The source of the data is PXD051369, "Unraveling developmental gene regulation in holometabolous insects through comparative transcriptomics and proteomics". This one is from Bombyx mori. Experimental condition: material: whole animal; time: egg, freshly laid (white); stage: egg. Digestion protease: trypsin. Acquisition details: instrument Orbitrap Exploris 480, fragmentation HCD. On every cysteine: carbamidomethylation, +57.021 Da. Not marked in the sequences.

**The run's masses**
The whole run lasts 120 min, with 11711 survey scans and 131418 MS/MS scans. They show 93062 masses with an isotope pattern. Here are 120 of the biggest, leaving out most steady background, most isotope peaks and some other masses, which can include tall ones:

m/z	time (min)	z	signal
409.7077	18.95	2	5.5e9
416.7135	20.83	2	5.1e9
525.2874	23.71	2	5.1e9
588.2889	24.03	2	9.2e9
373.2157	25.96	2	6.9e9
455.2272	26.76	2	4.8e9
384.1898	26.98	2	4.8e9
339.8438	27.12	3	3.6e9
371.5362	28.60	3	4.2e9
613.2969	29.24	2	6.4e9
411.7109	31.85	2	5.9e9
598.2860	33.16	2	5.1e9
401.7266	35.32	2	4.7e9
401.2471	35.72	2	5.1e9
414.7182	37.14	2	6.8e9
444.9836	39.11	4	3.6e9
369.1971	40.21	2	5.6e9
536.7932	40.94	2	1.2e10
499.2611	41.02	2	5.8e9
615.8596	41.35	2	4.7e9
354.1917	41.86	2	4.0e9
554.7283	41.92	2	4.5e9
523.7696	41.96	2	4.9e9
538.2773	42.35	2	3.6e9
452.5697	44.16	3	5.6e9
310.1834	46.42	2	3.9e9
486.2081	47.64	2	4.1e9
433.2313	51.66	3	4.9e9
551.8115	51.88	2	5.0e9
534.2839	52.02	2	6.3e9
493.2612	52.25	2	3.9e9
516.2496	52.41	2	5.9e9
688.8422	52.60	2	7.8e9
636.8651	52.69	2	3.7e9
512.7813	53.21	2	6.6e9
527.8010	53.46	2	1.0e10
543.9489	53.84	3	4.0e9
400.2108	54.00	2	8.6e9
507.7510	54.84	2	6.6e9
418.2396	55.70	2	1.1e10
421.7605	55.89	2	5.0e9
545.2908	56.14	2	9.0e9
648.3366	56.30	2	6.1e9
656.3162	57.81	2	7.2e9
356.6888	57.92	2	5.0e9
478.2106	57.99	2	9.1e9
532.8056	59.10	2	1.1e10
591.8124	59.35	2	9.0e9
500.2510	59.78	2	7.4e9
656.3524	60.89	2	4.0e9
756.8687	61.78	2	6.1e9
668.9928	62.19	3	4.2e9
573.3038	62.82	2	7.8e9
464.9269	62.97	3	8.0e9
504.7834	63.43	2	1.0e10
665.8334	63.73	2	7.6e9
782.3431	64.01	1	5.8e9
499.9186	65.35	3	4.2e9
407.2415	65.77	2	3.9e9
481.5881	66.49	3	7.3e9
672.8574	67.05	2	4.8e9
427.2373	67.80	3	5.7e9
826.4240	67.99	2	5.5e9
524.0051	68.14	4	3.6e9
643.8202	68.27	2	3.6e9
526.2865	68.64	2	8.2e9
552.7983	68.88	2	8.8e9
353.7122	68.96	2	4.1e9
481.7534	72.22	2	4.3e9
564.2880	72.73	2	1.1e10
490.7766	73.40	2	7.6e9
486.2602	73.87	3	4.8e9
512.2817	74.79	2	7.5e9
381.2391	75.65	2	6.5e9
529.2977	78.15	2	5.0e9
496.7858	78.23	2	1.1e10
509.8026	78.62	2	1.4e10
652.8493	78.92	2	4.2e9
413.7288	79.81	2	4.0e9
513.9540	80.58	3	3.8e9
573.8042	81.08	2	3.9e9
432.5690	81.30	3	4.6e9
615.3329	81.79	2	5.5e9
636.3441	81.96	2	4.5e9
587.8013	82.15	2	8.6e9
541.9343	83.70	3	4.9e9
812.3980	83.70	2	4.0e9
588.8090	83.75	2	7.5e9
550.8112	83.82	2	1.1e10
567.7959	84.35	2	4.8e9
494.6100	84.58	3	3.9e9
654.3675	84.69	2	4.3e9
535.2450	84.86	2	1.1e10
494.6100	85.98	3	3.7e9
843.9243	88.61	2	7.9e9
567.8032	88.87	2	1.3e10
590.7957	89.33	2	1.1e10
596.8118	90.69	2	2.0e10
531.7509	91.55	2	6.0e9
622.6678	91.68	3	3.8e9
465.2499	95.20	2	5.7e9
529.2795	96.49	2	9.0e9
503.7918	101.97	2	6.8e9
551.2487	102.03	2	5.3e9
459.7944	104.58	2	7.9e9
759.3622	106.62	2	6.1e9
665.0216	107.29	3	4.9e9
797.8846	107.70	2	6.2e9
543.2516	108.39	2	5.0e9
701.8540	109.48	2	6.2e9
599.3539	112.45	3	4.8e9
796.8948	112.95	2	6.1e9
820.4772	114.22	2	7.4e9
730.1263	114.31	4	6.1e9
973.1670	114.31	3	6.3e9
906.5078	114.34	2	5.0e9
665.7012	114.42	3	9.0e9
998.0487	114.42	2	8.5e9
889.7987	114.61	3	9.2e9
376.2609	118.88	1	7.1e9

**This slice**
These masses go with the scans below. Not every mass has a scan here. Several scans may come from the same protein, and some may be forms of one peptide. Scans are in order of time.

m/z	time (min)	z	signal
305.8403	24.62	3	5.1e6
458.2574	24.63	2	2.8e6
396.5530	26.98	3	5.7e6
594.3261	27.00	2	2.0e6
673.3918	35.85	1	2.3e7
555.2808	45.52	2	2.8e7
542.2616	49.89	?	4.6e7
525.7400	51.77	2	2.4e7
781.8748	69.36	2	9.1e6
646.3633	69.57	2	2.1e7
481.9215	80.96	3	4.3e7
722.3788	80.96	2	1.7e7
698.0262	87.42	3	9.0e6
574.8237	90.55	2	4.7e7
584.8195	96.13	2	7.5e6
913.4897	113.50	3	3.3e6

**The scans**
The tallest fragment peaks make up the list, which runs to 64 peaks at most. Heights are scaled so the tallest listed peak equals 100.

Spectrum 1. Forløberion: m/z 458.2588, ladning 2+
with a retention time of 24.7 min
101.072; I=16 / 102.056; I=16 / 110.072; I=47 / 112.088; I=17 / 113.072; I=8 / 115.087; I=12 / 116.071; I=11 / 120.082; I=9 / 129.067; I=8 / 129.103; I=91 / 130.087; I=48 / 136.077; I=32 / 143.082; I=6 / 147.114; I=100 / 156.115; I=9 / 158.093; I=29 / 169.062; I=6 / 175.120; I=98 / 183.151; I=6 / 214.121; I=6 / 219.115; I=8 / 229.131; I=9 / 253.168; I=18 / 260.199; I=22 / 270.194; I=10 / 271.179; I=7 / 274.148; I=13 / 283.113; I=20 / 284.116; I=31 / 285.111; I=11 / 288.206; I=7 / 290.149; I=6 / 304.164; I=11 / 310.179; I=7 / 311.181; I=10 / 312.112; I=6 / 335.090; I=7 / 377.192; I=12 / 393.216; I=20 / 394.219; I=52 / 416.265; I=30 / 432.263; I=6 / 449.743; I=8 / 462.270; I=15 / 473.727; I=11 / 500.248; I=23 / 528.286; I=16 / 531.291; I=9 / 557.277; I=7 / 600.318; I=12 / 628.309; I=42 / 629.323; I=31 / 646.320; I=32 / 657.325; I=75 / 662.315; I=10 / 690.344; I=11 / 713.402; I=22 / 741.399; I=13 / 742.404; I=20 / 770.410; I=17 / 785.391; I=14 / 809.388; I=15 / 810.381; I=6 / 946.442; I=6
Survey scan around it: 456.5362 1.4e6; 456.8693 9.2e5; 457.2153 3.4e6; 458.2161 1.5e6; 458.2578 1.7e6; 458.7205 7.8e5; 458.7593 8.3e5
First choice: LRDDGAIR
How sure: 99%
Other candidates: none in contention
Source protein: Lipocalin/cytosolic fatty-acid binding domain-containing protein (A0A8R1WL13)
Ion assignments: 112.088 -> Imm-R-NH3; 158.093 -> y1-NH3; 175.120 -> y1; 253.168 -> b2-NH3; 270.194 -> b2; 271.179 -> y2-NH3; 288.206 -> y2; 416.265 -> y4; 449.743 -> prec-NH3^2; 500.248 -> b4; 531.291 -> y5; 557.277 -> b5; 600.318 -> a6; 628.309 -> b6; 646.320 -> y6; 713.402 -> a7; 741.399 -> b7; 785.391 -> y7-NH3

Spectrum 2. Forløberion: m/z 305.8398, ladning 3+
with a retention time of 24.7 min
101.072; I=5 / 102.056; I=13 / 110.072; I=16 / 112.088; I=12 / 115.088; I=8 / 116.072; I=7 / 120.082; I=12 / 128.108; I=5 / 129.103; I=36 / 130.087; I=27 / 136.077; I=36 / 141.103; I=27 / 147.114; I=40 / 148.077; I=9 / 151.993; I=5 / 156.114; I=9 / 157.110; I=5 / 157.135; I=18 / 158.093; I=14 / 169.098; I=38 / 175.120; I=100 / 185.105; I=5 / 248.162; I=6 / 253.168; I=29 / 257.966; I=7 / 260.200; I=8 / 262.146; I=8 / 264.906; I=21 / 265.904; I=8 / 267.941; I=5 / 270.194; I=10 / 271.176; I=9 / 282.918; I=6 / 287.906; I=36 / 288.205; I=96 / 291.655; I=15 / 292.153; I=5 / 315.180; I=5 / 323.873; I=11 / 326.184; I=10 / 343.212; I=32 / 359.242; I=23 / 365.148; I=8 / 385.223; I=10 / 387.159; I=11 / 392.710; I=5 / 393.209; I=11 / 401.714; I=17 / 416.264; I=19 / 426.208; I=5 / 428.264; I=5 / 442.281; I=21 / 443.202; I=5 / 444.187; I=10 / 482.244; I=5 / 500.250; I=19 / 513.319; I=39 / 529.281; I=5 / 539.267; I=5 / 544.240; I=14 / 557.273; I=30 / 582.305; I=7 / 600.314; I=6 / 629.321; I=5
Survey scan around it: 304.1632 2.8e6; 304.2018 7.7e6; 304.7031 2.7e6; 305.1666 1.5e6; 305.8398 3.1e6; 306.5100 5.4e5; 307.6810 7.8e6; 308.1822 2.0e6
Same neutral mass as scan 1, at another charge and at about the same time. Shared peaks include scan 1's b2, b4, b5, y1, y2 and y4.
First choice: LRDDGAIR
How sure: 99%
Other candidates: none in contention
Source protein: Lipocalin/cytosolic fatty-acid binding domain-containing protein (A0A8R1WL13)
Ion assignments: 112.088 -> Imm-R-NH3; 157.110 -> y1-H2O; 158.093 -> y1-NH3; 175.120 -> y1; 253.168 -> b2-NH3; 270.194 -> b2; 271.176 -> y2-NH3; 288.205 -> y2; 359.242 -> y3; 385.223 -> b3; 392.710 -> y7-H2O^2; 401.714 -> y7^2; 416.264 -> y4; 444.187 -> int. RDDG; 482.244 -> b4-H2O; 500.250 -> b4; 557.273 -> b5

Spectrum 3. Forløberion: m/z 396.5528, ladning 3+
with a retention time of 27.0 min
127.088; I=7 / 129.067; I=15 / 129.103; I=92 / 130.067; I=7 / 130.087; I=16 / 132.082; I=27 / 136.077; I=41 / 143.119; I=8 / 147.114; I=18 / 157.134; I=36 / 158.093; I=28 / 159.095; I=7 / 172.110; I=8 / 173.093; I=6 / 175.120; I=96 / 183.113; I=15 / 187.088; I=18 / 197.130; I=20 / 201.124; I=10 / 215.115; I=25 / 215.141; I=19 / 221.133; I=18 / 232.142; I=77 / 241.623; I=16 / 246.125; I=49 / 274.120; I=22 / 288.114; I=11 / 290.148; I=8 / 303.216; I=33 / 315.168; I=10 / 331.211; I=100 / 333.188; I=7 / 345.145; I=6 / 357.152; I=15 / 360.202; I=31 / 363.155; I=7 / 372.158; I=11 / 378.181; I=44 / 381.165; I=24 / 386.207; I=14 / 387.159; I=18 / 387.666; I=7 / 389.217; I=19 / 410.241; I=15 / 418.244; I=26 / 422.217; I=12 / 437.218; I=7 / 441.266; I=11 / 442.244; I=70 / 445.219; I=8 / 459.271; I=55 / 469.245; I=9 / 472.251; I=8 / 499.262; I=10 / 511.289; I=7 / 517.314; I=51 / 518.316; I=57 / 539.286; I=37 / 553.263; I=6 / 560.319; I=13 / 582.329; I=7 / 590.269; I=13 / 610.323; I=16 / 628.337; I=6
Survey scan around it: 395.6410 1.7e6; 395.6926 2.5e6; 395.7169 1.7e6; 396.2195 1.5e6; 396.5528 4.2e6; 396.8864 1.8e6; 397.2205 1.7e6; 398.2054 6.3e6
First choice: EIKGEATQVGR
How sure: 99%
Other candidates: none in contention
Source protein: Lipocalin/cytosolic fatty-acid binding domain-containing protein (A0A8R1WL13)
Ion assignments: 158.093 -> y1-NH3; 159.095 -> y1-NH3 iso1; 175.120 -> y1; 215.115 -> y2-NH3; 215.141 -> a2; 232.142 -> y2; 315.168 -> int. KGE; 331.211 -> y3; 386.207 -> int. KGEA; 410.241 -> b4-H2O; 442.244 -> y4-NH3; 459.271 -> y4; 539.286 -> b5-H2O; 560.319 -> y5; 610.323 -> b6-H2O; 628.337 -> b6

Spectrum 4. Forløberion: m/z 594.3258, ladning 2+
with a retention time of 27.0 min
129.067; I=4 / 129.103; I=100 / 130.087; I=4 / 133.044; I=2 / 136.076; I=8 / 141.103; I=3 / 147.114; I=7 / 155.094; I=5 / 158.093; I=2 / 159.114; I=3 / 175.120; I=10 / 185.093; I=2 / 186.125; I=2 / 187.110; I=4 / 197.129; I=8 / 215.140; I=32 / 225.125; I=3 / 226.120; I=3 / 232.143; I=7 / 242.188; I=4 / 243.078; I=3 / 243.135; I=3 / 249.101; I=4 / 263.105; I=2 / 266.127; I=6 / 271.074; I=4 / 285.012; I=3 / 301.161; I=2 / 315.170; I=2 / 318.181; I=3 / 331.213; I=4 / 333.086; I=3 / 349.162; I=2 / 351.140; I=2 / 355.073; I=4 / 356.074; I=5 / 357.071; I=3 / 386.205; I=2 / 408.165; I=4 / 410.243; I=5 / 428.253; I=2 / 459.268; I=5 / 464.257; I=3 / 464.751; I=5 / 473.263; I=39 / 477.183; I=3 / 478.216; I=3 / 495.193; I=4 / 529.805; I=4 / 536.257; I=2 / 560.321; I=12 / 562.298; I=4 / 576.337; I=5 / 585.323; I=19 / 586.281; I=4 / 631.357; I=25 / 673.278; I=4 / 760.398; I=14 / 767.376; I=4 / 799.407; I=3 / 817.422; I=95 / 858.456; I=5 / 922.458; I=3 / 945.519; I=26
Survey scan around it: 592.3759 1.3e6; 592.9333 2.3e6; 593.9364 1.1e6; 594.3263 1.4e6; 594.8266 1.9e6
Same neutral mass as scan 3, at another charge and at about the same time. Shared peaks include that scan's y1, y2, y3, y4 and y5.
First choice: EIKGEATQVGR
How sure: 99%
Other candidates: none in contention
Source protein: Lipocalin/cytosolic fatty-acid binding domain-containing protein (A0A8R1WL13)
Ion assignments: 158.093 -> y1-NH3; 175.120 -> y1; 186.125 -> int. KG; 215.140 -> a2; 225.125 -> b2-H2O; 232.143 -> y2; 242.188 -> int. IK; 243.135 -> b2; 315.170 -> int. KGE; 331.213 -> y3; 386.205 -> int. KGEA; 410.243 -> b4-H2O; 428.253 -> b4; 459.268 -> y4; 464.257 -> y9-H2O^2; 464.751 -> y9-NH3^2; 473.263 -> y9^2; 529.805 -> y10^2; 560.321 -> y5; 585.323 -> prec-H2O^2; 631.357 -> y6; 760.398 -> y7; 799.407 -> y8-H2O; 817.422 -> y8; 945.519 -> y9

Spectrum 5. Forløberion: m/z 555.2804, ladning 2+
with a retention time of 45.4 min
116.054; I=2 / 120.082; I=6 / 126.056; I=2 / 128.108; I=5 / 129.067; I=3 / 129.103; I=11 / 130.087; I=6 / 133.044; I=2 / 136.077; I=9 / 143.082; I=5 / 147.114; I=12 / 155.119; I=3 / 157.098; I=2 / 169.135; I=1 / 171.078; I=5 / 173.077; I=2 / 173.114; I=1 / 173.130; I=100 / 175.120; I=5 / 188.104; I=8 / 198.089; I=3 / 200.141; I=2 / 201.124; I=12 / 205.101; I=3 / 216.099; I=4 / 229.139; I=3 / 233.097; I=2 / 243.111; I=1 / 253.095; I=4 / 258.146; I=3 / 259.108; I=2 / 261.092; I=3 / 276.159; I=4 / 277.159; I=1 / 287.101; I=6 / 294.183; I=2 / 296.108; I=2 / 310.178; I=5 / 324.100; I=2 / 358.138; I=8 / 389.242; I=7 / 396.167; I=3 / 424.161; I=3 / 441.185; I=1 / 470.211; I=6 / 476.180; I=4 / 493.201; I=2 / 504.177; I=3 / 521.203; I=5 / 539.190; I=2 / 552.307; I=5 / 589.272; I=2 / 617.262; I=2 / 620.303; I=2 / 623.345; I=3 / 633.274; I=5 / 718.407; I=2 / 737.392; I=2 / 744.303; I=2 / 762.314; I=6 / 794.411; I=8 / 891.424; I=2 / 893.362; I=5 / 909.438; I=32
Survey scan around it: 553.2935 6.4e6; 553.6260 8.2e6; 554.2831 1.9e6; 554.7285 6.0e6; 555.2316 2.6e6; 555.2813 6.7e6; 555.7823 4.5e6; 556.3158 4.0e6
First choice: TVDGNAYLEK
How sure: 99%
Other candidates: none in contention
Source protein: Proteasome subunit alpha type (732998, Q1HPR1)
Ion assignments: 129.103 -> y1-H2O; 130.087 -> y1-NH3; 136.077 -> Imm-Y; 147.114 -> y1; 173.130 -> a2; 201.124 -> b2; 243.111 -> int. GNA; 258.146 -> y2-H2O; 276.159 -> y2; 277.159 -> int. YL; 287.101 -> int. DGN; 358.138 -> int. DGNA; 389.242 -> y3; 552.307 -> y4; 623.345 -> y5; 737.392 -> y6; 794.411 -> y7; 891.424 -> y8-H2O; 909.438 -> y8
Likely also present: NTMEYCYK [z=2] - 216.099 -> b2; 310.178 -> y2; 470.211 -> y3; 633.274 -> y4; 762.314 -> y5; 893.362 -> y6

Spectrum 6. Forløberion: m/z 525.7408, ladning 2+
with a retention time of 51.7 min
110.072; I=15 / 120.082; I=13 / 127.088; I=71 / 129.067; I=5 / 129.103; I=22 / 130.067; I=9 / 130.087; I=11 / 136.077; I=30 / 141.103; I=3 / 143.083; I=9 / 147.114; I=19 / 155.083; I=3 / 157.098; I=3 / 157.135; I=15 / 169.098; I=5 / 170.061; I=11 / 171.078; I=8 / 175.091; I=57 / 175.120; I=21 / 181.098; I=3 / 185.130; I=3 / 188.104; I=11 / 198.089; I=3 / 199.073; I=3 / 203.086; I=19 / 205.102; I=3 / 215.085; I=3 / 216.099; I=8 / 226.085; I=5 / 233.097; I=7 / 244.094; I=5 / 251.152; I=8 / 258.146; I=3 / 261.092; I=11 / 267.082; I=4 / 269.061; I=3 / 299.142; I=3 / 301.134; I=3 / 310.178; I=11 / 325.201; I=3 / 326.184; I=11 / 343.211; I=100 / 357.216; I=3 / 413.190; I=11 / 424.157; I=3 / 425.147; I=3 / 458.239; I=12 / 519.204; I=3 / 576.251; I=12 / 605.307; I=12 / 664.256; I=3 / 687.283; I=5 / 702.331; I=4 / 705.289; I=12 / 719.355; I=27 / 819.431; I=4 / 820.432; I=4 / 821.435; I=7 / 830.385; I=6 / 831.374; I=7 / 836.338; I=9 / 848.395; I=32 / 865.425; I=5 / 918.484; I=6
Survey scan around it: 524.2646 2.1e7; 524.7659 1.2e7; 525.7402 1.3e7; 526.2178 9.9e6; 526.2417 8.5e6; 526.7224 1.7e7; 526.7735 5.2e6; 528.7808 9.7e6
First choice: AMENFDPAR
How sure: 99%
Other candidates: none in contention
Source protein: Lipocalin/cytosolic fatty-acid binding domain-containing protein (A0A8R1WL13)
Ion assignments: 120.082 -> Imm-F; 141.103 -> int. PA-CO; 169.098 -> int. PA; 175.091 -> a2; 175.120 -> y1; 203.086 -> b2; 216.099 -> int. EN-CO; 226.085 -> int. EN-H2O; 233.097 -> int. ME-CO; 244.094 -> int. EN; 261.092 -> int. ME; 325.201 -> y3-H2O; 326.184 -> y3-NH3; 343.211 -> y3; 458.239 -> y4; 605.307 -> y5; 702.331 -> y6-NH3; 719.355 -> y6; 830.385 -> y7-H2O; 831.374 -> y7-NH3; 848.395 -> y7

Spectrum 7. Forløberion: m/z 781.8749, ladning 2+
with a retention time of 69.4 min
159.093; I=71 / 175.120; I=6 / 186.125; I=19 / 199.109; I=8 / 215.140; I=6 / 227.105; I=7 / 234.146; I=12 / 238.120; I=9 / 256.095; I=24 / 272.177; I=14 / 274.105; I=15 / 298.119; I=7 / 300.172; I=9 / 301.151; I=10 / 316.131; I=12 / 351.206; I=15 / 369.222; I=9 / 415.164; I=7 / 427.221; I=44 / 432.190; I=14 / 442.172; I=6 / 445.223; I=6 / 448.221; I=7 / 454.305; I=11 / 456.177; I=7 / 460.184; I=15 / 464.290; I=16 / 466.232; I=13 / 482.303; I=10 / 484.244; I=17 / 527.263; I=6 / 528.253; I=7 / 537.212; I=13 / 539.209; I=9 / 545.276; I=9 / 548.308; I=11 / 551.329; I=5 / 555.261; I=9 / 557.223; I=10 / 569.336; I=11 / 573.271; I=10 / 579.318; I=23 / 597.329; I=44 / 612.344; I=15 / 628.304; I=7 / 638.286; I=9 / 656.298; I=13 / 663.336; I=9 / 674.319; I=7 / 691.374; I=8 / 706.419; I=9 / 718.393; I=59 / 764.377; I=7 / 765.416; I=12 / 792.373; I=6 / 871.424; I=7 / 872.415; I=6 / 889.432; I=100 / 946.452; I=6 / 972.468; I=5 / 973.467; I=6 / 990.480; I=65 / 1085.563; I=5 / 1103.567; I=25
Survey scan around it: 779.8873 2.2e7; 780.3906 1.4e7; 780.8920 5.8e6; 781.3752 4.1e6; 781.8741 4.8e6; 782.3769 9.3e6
First choice: GSEWLTPEDNTVSK
How sure: 99%
Other candidates: none in contention
Source protein: protein-tyrosine-phosphatase (A0A8R1WPE9)
Ion assignments: 159.093 -> Imm-W; 199.109 -> int. TP; 215.140 -> int. LT; 227.105 -> int. PE; 234.146 -> y2; 256.095 -> b3-H2O; 272.177 -> int. WL-CO; 274.105 -> b3; 298.119 -> int. EW-H2O; 300.172 -> int. WL; 316.131 -> int. EW; 432.190 -> a4; 442.172 -> b4-H2O; 445.223 -> y8^2; 456.177 -> int. PEDN; 460.184 -> b4; 545.276 -> a5; 548.308 -> y5; 555.261 -> b5-H2O; 557.223 -> int. PEDNT; 573.271 -> b5; 656.298 -> int. PEDNTV; 663.336 -> y6; 674.319 -> b6; 792.373 -> y7; 871.424 -> y8-H2O; 889.432 -> y8; 972.468 -> y9-H2O; 973.467 -> y9-H2O iso1; 990.480 -> y9; 1085.563 -> y10-H2O; 1103.567 -> y10

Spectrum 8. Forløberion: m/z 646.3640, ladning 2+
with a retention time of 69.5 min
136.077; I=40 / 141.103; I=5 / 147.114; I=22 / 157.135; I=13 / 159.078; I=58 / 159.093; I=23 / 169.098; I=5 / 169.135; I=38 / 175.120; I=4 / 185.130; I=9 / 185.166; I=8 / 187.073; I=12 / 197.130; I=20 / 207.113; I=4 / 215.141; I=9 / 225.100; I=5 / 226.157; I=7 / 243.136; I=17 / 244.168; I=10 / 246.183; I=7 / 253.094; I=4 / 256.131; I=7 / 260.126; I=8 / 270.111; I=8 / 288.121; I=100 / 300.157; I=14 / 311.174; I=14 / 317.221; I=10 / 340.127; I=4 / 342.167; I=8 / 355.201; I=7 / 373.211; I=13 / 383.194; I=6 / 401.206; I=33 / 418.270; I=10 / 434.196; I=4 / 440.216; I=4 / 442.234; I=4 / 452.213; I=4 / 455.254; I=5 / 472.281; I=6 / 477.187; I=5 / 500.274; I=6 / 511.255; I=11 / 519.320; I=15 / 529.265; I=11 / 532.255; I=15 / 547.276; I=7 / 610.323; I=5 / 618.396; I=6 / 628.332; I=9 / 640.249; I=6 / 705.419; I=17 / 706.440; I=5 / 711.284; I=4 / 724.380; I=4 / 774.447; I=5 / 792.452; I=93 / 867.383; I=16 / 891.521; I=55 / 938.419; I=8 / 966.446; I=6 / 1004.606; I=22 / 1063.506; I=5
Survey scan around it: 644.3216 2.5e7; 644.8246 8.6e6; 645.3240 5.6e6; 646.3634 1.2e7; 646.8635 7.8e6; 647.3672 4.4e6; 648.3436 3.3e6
First choice: TGELVSSVTTAVK
How sure: 99%
Other candidates: none in contention
Source protein: protein-tyrosine-phosphatase (A0A8R1WPE9)
Ion assignments: 147.114 -> y1; 159.078 -> b2; 187.073 -> int. GE; 215.141 -> int. EL-CO; 243.136 -> int. EL; 246.183 -> y2; 260.126 -> a3; 270.111 -> b3-H2O; 288.121 -> b3; 300.157 -> int. GEL; 317.221 -> y3; 373.211 -> a4; 383.194 -> b4-H2O; 401.206 -> b4; 418.270 -> y4; 472.281 -> a5; 500.274 -> b5; 519.320 -> y5; 705.419 -> y7; 774.447 -> y8-H2O; 792.452 -> y8; 891.521 -> y9; 1004.606 -> y10

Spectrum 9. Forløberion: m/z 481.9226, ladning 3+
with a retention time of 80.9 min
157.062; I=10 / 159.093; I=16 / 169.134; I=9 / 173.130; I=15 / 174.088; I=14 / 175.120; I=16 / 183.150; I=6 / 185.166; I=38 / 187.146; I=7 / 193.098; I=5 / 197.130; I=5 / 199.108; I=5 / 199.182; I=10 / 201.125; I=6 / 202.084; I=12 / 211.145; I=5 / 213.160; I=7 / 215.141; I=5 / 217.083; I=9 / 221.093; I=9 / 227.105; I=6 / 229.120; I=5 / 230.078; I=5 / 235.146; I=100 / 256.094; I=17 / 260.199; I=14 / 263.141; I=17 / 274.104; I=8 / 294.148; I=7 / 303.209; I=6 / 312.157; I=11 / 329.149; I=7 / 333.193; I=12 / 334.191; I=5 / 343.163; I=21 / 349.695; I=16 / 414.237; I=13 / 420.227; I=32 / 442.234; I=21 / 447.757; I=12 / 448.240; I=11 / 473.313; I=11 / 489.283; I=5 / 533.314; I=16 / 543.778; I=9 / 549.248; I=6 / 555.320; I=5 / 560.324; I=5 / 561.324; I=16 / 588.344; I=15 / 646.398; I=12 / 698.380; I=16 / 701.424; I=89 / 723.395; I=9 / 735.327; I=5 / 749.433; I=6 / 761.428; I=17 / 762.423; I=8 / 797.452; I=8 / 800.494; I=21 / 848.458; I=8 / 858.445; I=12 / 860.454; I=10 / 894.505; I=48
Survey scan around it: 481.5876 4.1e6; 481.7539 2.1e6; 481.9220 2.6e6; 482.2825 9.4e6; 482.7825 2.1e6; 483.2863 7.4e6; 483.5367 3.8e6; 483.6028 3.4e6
First choice: YGSEIPVHILCR
How sure: 99%
Other candidates: none in contention
Source protein: Proteasome subunit alpha type (732998, Q1HPR1)
Ion assignments: 175.120 -> y1; 193.098 -> a2; 221.093 -> b2; 349.695 -> y5^2; 447.757 -> y7^2; 448.240 -> y3; 561.324 -> y4; 698.380 -> y5; 797.452 -> y6; 894.505 -> y7
Likely also present: NSDLISWK [z=2] - 202.084 -> b2; 333.193 -> y2; 420.227 -> y3; 533.314 -> y4; 646.398 -> y5; 761.428 -> y6; 848.458 -> y7

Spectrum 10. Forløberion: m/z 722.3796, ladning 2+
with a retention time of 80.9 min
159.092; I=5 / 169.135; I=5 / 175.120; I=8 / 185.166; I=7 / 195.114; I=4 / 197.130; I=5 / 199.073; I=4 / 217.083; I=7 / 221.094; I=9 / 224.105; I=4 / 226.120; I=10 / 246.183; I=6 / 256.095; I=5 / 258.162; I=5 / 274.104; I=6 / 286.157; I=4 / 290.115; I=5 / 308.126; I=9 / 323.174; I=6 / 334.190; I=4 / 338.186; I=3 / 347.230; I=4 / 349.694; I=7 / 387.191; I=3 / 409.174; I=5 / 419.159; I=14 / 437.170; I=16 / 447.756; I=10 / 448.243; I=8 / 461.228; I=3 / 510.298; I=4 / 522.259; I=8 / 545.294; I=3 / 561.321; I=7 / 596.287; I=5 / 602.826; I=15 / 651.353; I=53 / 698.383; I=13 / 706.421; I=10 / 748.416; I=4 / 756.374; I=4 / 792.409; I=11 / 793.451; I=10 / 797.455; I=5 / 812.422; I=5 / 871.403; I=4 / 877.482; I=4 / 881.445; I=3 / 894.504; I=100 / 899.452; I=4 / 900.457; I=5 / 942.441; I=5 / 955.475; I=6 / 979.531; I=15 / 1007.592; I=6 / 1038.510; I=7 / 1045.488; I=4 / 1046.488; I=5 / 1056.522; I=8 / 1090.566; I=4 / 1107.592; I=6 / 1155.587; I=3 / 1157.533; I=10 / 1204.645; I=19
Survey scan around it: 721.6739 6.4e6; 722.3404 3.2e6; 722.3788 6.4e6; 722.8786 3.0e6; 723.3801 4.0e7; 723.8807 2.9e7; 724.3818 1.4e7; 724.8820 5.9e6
The same neutral mass as scan 9, at another charge and at about the same time. The peaks in common include scan 9's b2, y1, y4, y5, y6, y7 and y7^2.
First choice: YGSEIPVHILCR
How sure: 99%
Other candidates: none in contention
Source protein: Proteasome subunit alpha type (732998, Q1HPR1)
Ion assignments: 175.120 -> y1; 221.094 -> b2; 256.095 -> int. GSE-H2O; 274.104 -> int. GSE; 290.115 -> b3-H2O; 308.126 -> b3; 334.190 -> int. PVH; 387.191 -> int. GSEI; 409.174 -> a4; 419.159 -> b4-H2O; 437.170 -> b4; 447.756 -> y7^2; 561.321 -> y4; 698.383 -> y5; 797.455 -> y6; 877.482 -> y7-NH3; 894.504 -> y7; 1007.592 -> y8

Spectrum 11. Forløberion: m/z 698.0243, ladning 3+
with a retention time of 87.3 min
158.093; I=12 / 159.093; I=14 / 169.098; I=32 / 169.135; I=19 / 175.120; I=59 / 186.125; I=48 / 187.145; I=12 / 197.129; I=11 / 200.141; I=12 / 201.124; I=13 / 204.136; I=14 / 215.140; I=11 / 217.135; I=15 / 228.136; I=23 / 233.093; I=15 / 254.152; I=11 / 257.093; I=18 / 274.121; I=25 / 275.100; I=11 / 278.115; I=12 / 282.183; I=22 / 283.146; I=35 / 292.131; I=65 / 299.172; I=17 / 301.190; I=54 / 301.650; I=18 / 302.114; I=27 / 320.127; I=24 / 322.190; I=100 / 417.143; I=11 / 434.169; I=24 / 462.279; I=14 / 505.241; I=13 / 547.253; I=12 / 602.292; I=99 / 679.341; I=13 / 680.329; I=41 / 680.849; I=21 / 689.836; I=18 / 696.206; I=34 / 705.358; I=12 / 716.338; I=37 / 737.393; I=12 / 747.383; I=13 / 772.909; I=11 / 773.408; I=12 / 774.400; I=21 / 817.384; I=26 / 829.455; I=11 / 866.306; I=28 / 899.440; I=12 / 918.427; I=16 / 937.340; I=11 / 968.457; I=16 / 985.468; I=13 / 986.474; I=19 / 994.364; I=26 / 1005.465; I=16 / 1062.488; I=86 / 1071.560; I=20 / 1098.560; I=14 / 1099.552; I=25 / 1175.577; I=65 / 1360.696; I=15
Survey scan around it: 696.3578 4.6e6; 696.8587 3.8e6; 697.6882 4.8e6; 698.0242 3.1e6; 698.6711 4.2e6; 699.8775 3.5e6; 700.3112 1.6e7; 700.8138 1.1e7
First choice: no confident match

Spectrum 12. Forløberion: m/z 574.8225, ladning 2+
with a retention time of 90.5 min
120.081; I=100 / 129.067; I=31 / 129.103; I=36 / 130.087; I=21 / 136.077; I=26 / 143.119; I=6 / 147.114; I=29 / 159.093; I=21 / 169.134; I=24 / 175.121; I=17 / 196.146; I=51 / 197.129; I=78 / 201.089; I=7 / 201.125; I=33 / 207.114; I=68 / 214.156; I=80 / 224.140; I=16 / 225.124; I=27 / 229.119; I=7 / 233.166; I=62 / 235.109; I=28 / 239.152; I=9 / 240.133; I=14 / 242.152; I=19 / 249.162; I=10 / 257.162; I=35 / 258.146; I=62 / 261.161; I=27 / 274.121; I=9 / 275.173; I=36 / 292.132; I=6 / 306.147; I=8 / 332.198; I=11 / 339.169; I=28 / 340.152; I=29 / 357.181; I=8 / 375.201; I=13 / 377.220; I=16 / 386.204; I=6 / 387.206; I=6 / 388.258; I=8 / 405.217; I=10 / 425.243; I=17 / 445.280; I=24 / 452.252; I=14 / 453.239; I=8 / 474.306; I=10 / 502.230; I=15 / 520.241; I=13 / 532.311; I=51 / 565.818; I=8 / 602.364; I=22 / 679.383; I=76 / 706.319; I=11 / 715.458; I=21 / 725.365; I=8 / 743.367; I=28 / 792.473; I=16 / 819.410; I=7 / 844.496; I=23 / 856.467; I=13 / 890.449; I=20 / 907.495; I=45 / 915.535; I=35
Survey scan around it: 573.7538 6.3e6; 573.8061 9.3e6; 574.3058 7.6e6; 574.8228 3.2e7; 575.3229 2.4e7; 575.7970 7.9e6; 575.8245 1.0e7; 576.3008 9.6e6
First choice: QIDIFSGIQK
How sure: 99%
Other candidates: none in contention
Source protein: Lipocalin/cytosolic fatty-acid binding domain-containing protein (A0A8R1WL13)
Ion assignments: 120.081 -> Imm-F; 129.103 -> y1-H2O; 130.087 -> y1-NH3; 147.114 -> y1; 201.125 -> int. ID-CO; 207.114 -> int. FS-CO; 214.156 -> a2; 224.140 -> b2-H2O; 225.124 -> b2-NH3; 229.119 -> int. ID; 233.166 -> int. IF-CO; 235.109 -> int. FS; 242.152 -> b2; 257.162 -> y2-H2O; 258.146 -> y2-NH3; 261.161 -> int. IF; 274.121 -> int. FSG-H2O; 275.173 -> y2; 292.132 -> int. FSG; 339.169 -> b3-H2O; 340.152 -> b3-NH3; 357.181 -> b3; 386.204 -> int. SGIQ; 388.258 -> y3; 405.217 -> int. IFSG; 445.280 -> y4; 452.252 -> b4-H2O; 453.239 -> b4-NH3; 532.311 -> y5; 565.818 -> prec-H2O^2; 679.383 -> y6; 792.473 -> y7; 856.467 -> b8-H2O; 907.495 -> y8

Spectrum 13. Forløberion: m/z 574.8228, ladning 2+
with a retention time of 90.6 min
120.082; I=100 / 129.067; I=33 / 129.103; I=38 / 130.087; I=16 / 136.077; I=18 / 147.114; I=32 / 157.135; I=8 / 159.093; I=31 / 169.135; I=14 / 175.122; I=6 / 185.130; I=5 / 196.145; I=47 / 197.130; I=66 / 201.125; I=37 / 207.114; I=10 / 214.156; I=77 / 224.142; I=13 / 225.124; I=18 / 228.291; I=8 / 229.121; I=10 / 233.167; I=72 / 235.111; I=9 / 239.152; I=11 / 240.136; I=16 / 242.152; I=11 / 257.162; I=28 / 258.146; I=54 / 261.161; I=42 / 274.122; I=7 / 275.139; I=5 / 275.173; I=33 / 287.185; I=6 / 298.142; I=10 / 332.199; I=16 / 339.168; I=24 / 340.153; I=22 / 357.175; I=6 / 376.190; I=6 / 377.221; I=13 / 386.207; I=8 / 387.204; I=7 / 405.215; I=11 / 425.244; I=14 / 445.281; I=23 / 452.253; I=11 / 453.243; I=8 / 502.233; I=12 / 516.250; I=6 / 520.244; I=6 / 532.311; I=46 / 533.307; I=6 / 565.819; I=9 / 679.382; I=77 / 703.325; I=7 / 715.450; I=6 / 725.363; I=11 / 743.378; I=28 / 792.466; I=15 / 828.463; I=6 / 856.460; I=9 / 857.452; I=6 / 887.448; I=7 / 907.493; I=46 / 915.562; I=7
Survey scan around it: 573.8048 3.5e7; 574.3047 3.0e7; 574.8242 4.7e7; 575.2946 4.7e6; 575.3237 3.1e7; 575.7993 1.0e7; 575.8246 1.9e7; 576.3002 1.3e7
The same precursor as scan 12 and at about the same time. Shared peaks include that scan's b3, y1, y2, y4, y5, y6, y7 and y8.
First choice: QIDIFSGIQK
How sure: 99%
Other candidates: none in contention
Source protein: Lipocalin/cytosolic fatty-acid binding domain-containing protein (A0A8R1WL13)
Ion assignments: 120.082 -> Imm-F; 129.103 -> y1-H2O; 130.087 -> y1-NH3; 147.114 -> y1; 201.125 -> int. ID-CO; 207.114 -> int. FS-CO; 214.156 -> a2; 224.142 -> b2-H2O; 225.124 -> b2-NH3; 229.121 -> int. ID; 233.167 -> int. IF-CO; 235.111 -> int. FS; 242.152 -> b2; 257.162 -> y2-H2O; 258.146 -> y2-NH3; 261.161 -> int. IF; 275.173 -> y2; 339.168 -> b3-H2O; 340.153 -> b3-NH3; 357.175 -> b3; 376.190 -> int. DIF; 386.207 -> int. SGIQ; 405.215 -> int. IFSG; 445.281 -> y4; 452.253 -> b4-H2O; 532.311 -> y5; 565.819 -> prec-H2O^2; 679.382 -> y6; 743.378 -> b7-H2O; 792.466 -> y7; 856.460 -> b8-H2O; 857.452 -> b8-NH3; 907.493 -> y8

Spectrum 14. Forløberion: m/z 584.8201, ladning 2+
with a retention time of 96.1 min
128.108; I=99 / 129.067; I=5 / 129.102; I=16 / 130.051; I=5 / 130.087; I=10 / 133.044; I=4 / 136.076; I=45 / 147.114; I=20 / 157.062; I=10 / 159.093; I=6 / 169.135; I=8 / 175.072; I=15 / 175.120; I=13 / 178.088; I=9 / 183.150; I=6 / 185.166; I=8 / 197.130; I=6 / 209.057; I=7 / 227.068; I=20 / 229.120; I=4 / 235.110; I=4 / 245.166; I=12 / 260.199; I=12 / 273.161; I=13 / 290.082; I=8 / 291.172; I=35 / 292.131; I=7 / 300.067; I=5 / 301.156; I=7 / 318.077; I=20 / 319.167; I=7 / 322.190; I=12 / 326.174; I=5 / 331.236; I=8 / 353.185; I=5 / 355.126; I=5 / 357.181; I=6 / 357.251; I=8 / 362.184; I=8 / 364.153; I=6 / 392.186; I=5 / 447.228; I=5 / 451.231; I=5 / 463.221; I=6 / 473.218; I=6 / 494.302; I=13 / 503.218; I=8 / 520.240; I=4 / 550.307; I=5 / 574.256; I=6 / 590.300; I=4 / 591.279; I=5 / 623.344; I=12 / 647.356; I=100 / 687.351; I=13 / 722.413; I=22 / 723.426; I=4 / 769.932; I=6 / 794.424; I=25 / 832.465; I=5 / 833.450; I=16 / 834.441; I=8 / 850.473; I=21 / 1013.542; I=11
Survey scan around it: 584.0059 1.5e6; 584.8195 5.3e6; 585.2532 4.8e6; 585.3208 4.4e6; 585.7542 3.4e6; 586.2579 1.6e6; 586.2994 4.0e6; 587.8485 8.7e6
First choice: [+42.0106]-LYQVEYALK
How sure: 80%
Other candidates: none in contention
Source protein: Proteasome subunit alpha type (732998, Q1HPR1), if the peptide is right
Ion assignments: 128.108 -> a1; 129.102 -> y1-H2O; 130.087 -> y1-NH3; 136.076 -> Imm-Y; 147.114 -> y1; 229.120 -> int. VE; 235.110 -> int. YA; 260.199 -> y2; 291.172 -> a2; 292.131 -> int. YQ; 301.156 -> b2-H2O; 319.167 -> b2; 331.236 -> y3; 357.181 -> int. QVE; 364.153 -> int. EYA; 392.186 -> int. VEY; 447.228 -> b3; 463.221 -> int. VEYA; 494.302 -> y4; 520.240 -> int. YQVE; 623.344 -> y5; 722.413 -> y6; 832.465 -> y7-H2O; 833.450 -> y7-NH3; 850.473 -> y7; 1013.542 -> y8

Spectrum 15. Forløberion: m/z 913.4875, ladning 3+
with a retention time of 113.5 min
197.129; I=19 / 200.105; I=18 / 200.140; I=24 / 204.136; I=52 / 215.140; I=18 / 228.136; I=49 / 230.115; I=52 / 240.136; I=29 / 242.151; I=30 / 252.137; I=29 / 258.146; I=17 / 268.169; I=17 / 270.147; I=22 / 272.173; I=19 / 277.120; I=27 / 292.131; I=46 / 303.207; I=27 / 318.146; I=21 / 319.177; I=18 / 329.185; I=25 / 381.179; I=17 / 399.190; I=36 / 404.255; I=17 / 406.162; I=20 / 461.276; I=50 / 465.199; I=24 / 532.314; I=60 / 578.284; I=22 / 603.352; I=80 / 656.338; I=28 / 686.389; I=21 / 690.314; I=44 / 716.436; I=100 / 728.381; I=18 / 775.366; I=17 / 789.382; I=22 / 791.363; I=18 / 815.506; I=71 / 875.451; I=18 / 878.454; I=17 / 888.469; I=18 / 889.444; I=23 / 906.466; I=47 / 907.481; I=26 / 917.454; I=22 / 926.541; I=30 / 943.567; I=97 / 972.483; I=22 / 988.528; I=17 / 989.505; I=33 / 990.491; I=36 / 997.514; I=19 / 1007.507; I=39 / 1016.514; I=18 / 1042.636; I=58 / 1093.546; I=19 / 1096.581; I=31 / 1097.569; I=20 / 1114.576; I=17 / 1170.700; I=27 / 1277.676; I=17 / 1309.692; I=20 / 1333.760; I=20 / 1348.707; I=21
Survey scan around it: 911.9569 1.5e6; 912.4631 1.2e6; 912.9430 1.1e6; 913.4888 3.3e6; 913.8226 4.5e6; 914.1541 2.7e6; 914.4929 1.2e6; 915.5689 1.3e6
First choice: TSFELTNLTPATEYQVQVIAAGTVGK
How sure: 99%
Other candidates: none in contention
Source protein: protein-tyrosine-phosphatase (A0A8R1WPE9)
Ion assignments: 197.129 -> int. LT-H2O; 200.105 -> int. AAG; 200.140 -> int. NL-CO; 204.136 -> y2; 215.140 -> int. LT; 228.136 -> int. NL; 230.115 -> int. AGT; 252.137 -> int. TPA-H2O; 258.146 -> y6-NH3^2; 270.147 -> int. TPA; 277.120 -> int. FE; 292.131 -> int. YQ; 303.207 -> y3; 318.146 -> b3-H2O; 329.185 -> int. LTN; 399.190 -> int. PATE; 404.255 -> y4; 461.276 -> y5; 465.199 -> b4; 532.314 -> y6; 578.284 -> b5; 603.352 -> y7; 690.314 -> int. PATEYQ; 716.436 -> y8; 775.366 -> b7-H2O; 815.506 -> y9; 889.444 -> b8-NH3; 906.466 -> b8; 907.481 -> prec-H2O^3; 926.541 -> y10-NH3; 943.567 -> y10; 989.505 -> b9-H2O; 990.491 -> b9-NH3; 1007.507 -> b9; 1042.636 -> y11; 1170.700 -> y12; 1333.760 -> y13

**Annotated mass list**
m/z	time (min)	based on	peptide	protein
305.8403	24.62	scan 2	LRDDGAIR	Lipocalin/cytosolic fatty-acid binding domain-containing protein (A0A8R1WL13)
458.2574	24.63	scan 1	LRDDGAIR	Lipocalin/cytosolic fatty-acid binding domain-containing protein (A0A8R1WL13)
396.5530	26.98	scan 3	EIKGEATQVGR	Lipocalin/cytosolic fatty-acid binding domain-containing protein (A0A8R1WL13)
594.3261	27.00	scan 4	EIKGEATQVGR	Lipocalin/cytosolic fatty-acid binding domain-containing protein (A0A8R1WL13)
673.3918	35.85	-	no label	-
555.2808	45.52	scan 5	TVDGNAYLEK	Proteasome subunit alpha type (Q1HPR1)
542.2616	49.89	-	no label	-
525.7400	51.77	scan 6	AMENFDPAR	Lipocalin/cytosolic fatty-acid binding domain-containing protein (A0A8R1WL13)
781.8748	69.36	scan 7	GSEWLTPEDNTVSK	protein-tyrosine-phosphatase (A0A8R1WPE9)
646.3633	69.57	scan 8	TGELVSSVTTAVK	protein-tyrosine-phosphatase (A0A8R1WPE9)
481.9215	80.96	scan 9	YGSEIPVHILCR	Proteasome subunit alpha type (Q1HPR1)
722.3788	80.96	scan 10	YGSEIPVHILCR	Proteasome subunit alpha type (Q1HPR1)
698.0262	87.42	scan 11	no label	-
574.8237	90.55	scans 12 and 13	QIDIFSGIQK	Lipocalin/cytosolic fatty-acid binding domain-containing protein (A0A8R1WL13)
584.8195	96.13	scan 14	[+42.0106]-LYQVEYALK (uncertain)	Proteasome subunit alpha type (Q1HPR1), if the peptide is right
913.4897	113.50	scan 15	TSFELTNLTPATEYQVQVIAAGTVGK	protein-tyrosine-phosphatase (A0A8R1WPE9)

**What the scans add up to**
- Scans 1, 2, 3, 4, 6, 12 and 13: 4 peptides of Lipocalin/cytosolic fatty-acid binding domain-containing protein (A0A8R1WL13). These scans cover residues 42-50, 78-85 and 90-110 of its 202 residues.
- Scans 5, 9 and 10: 2 peptides of Proteasome subunit alpha type (732998, Q1HPR1). These scans cover residues 105-116 and 172-181 of its 246 residues. Scan 14 may belong here too.
- Scans 7, 8 and 15: 3 peptides of protein-tyrosine-phosphatase (A0A8R1WPE9). These scans cover residues 66-79, 99-111 and 172-197 of its 210 residues.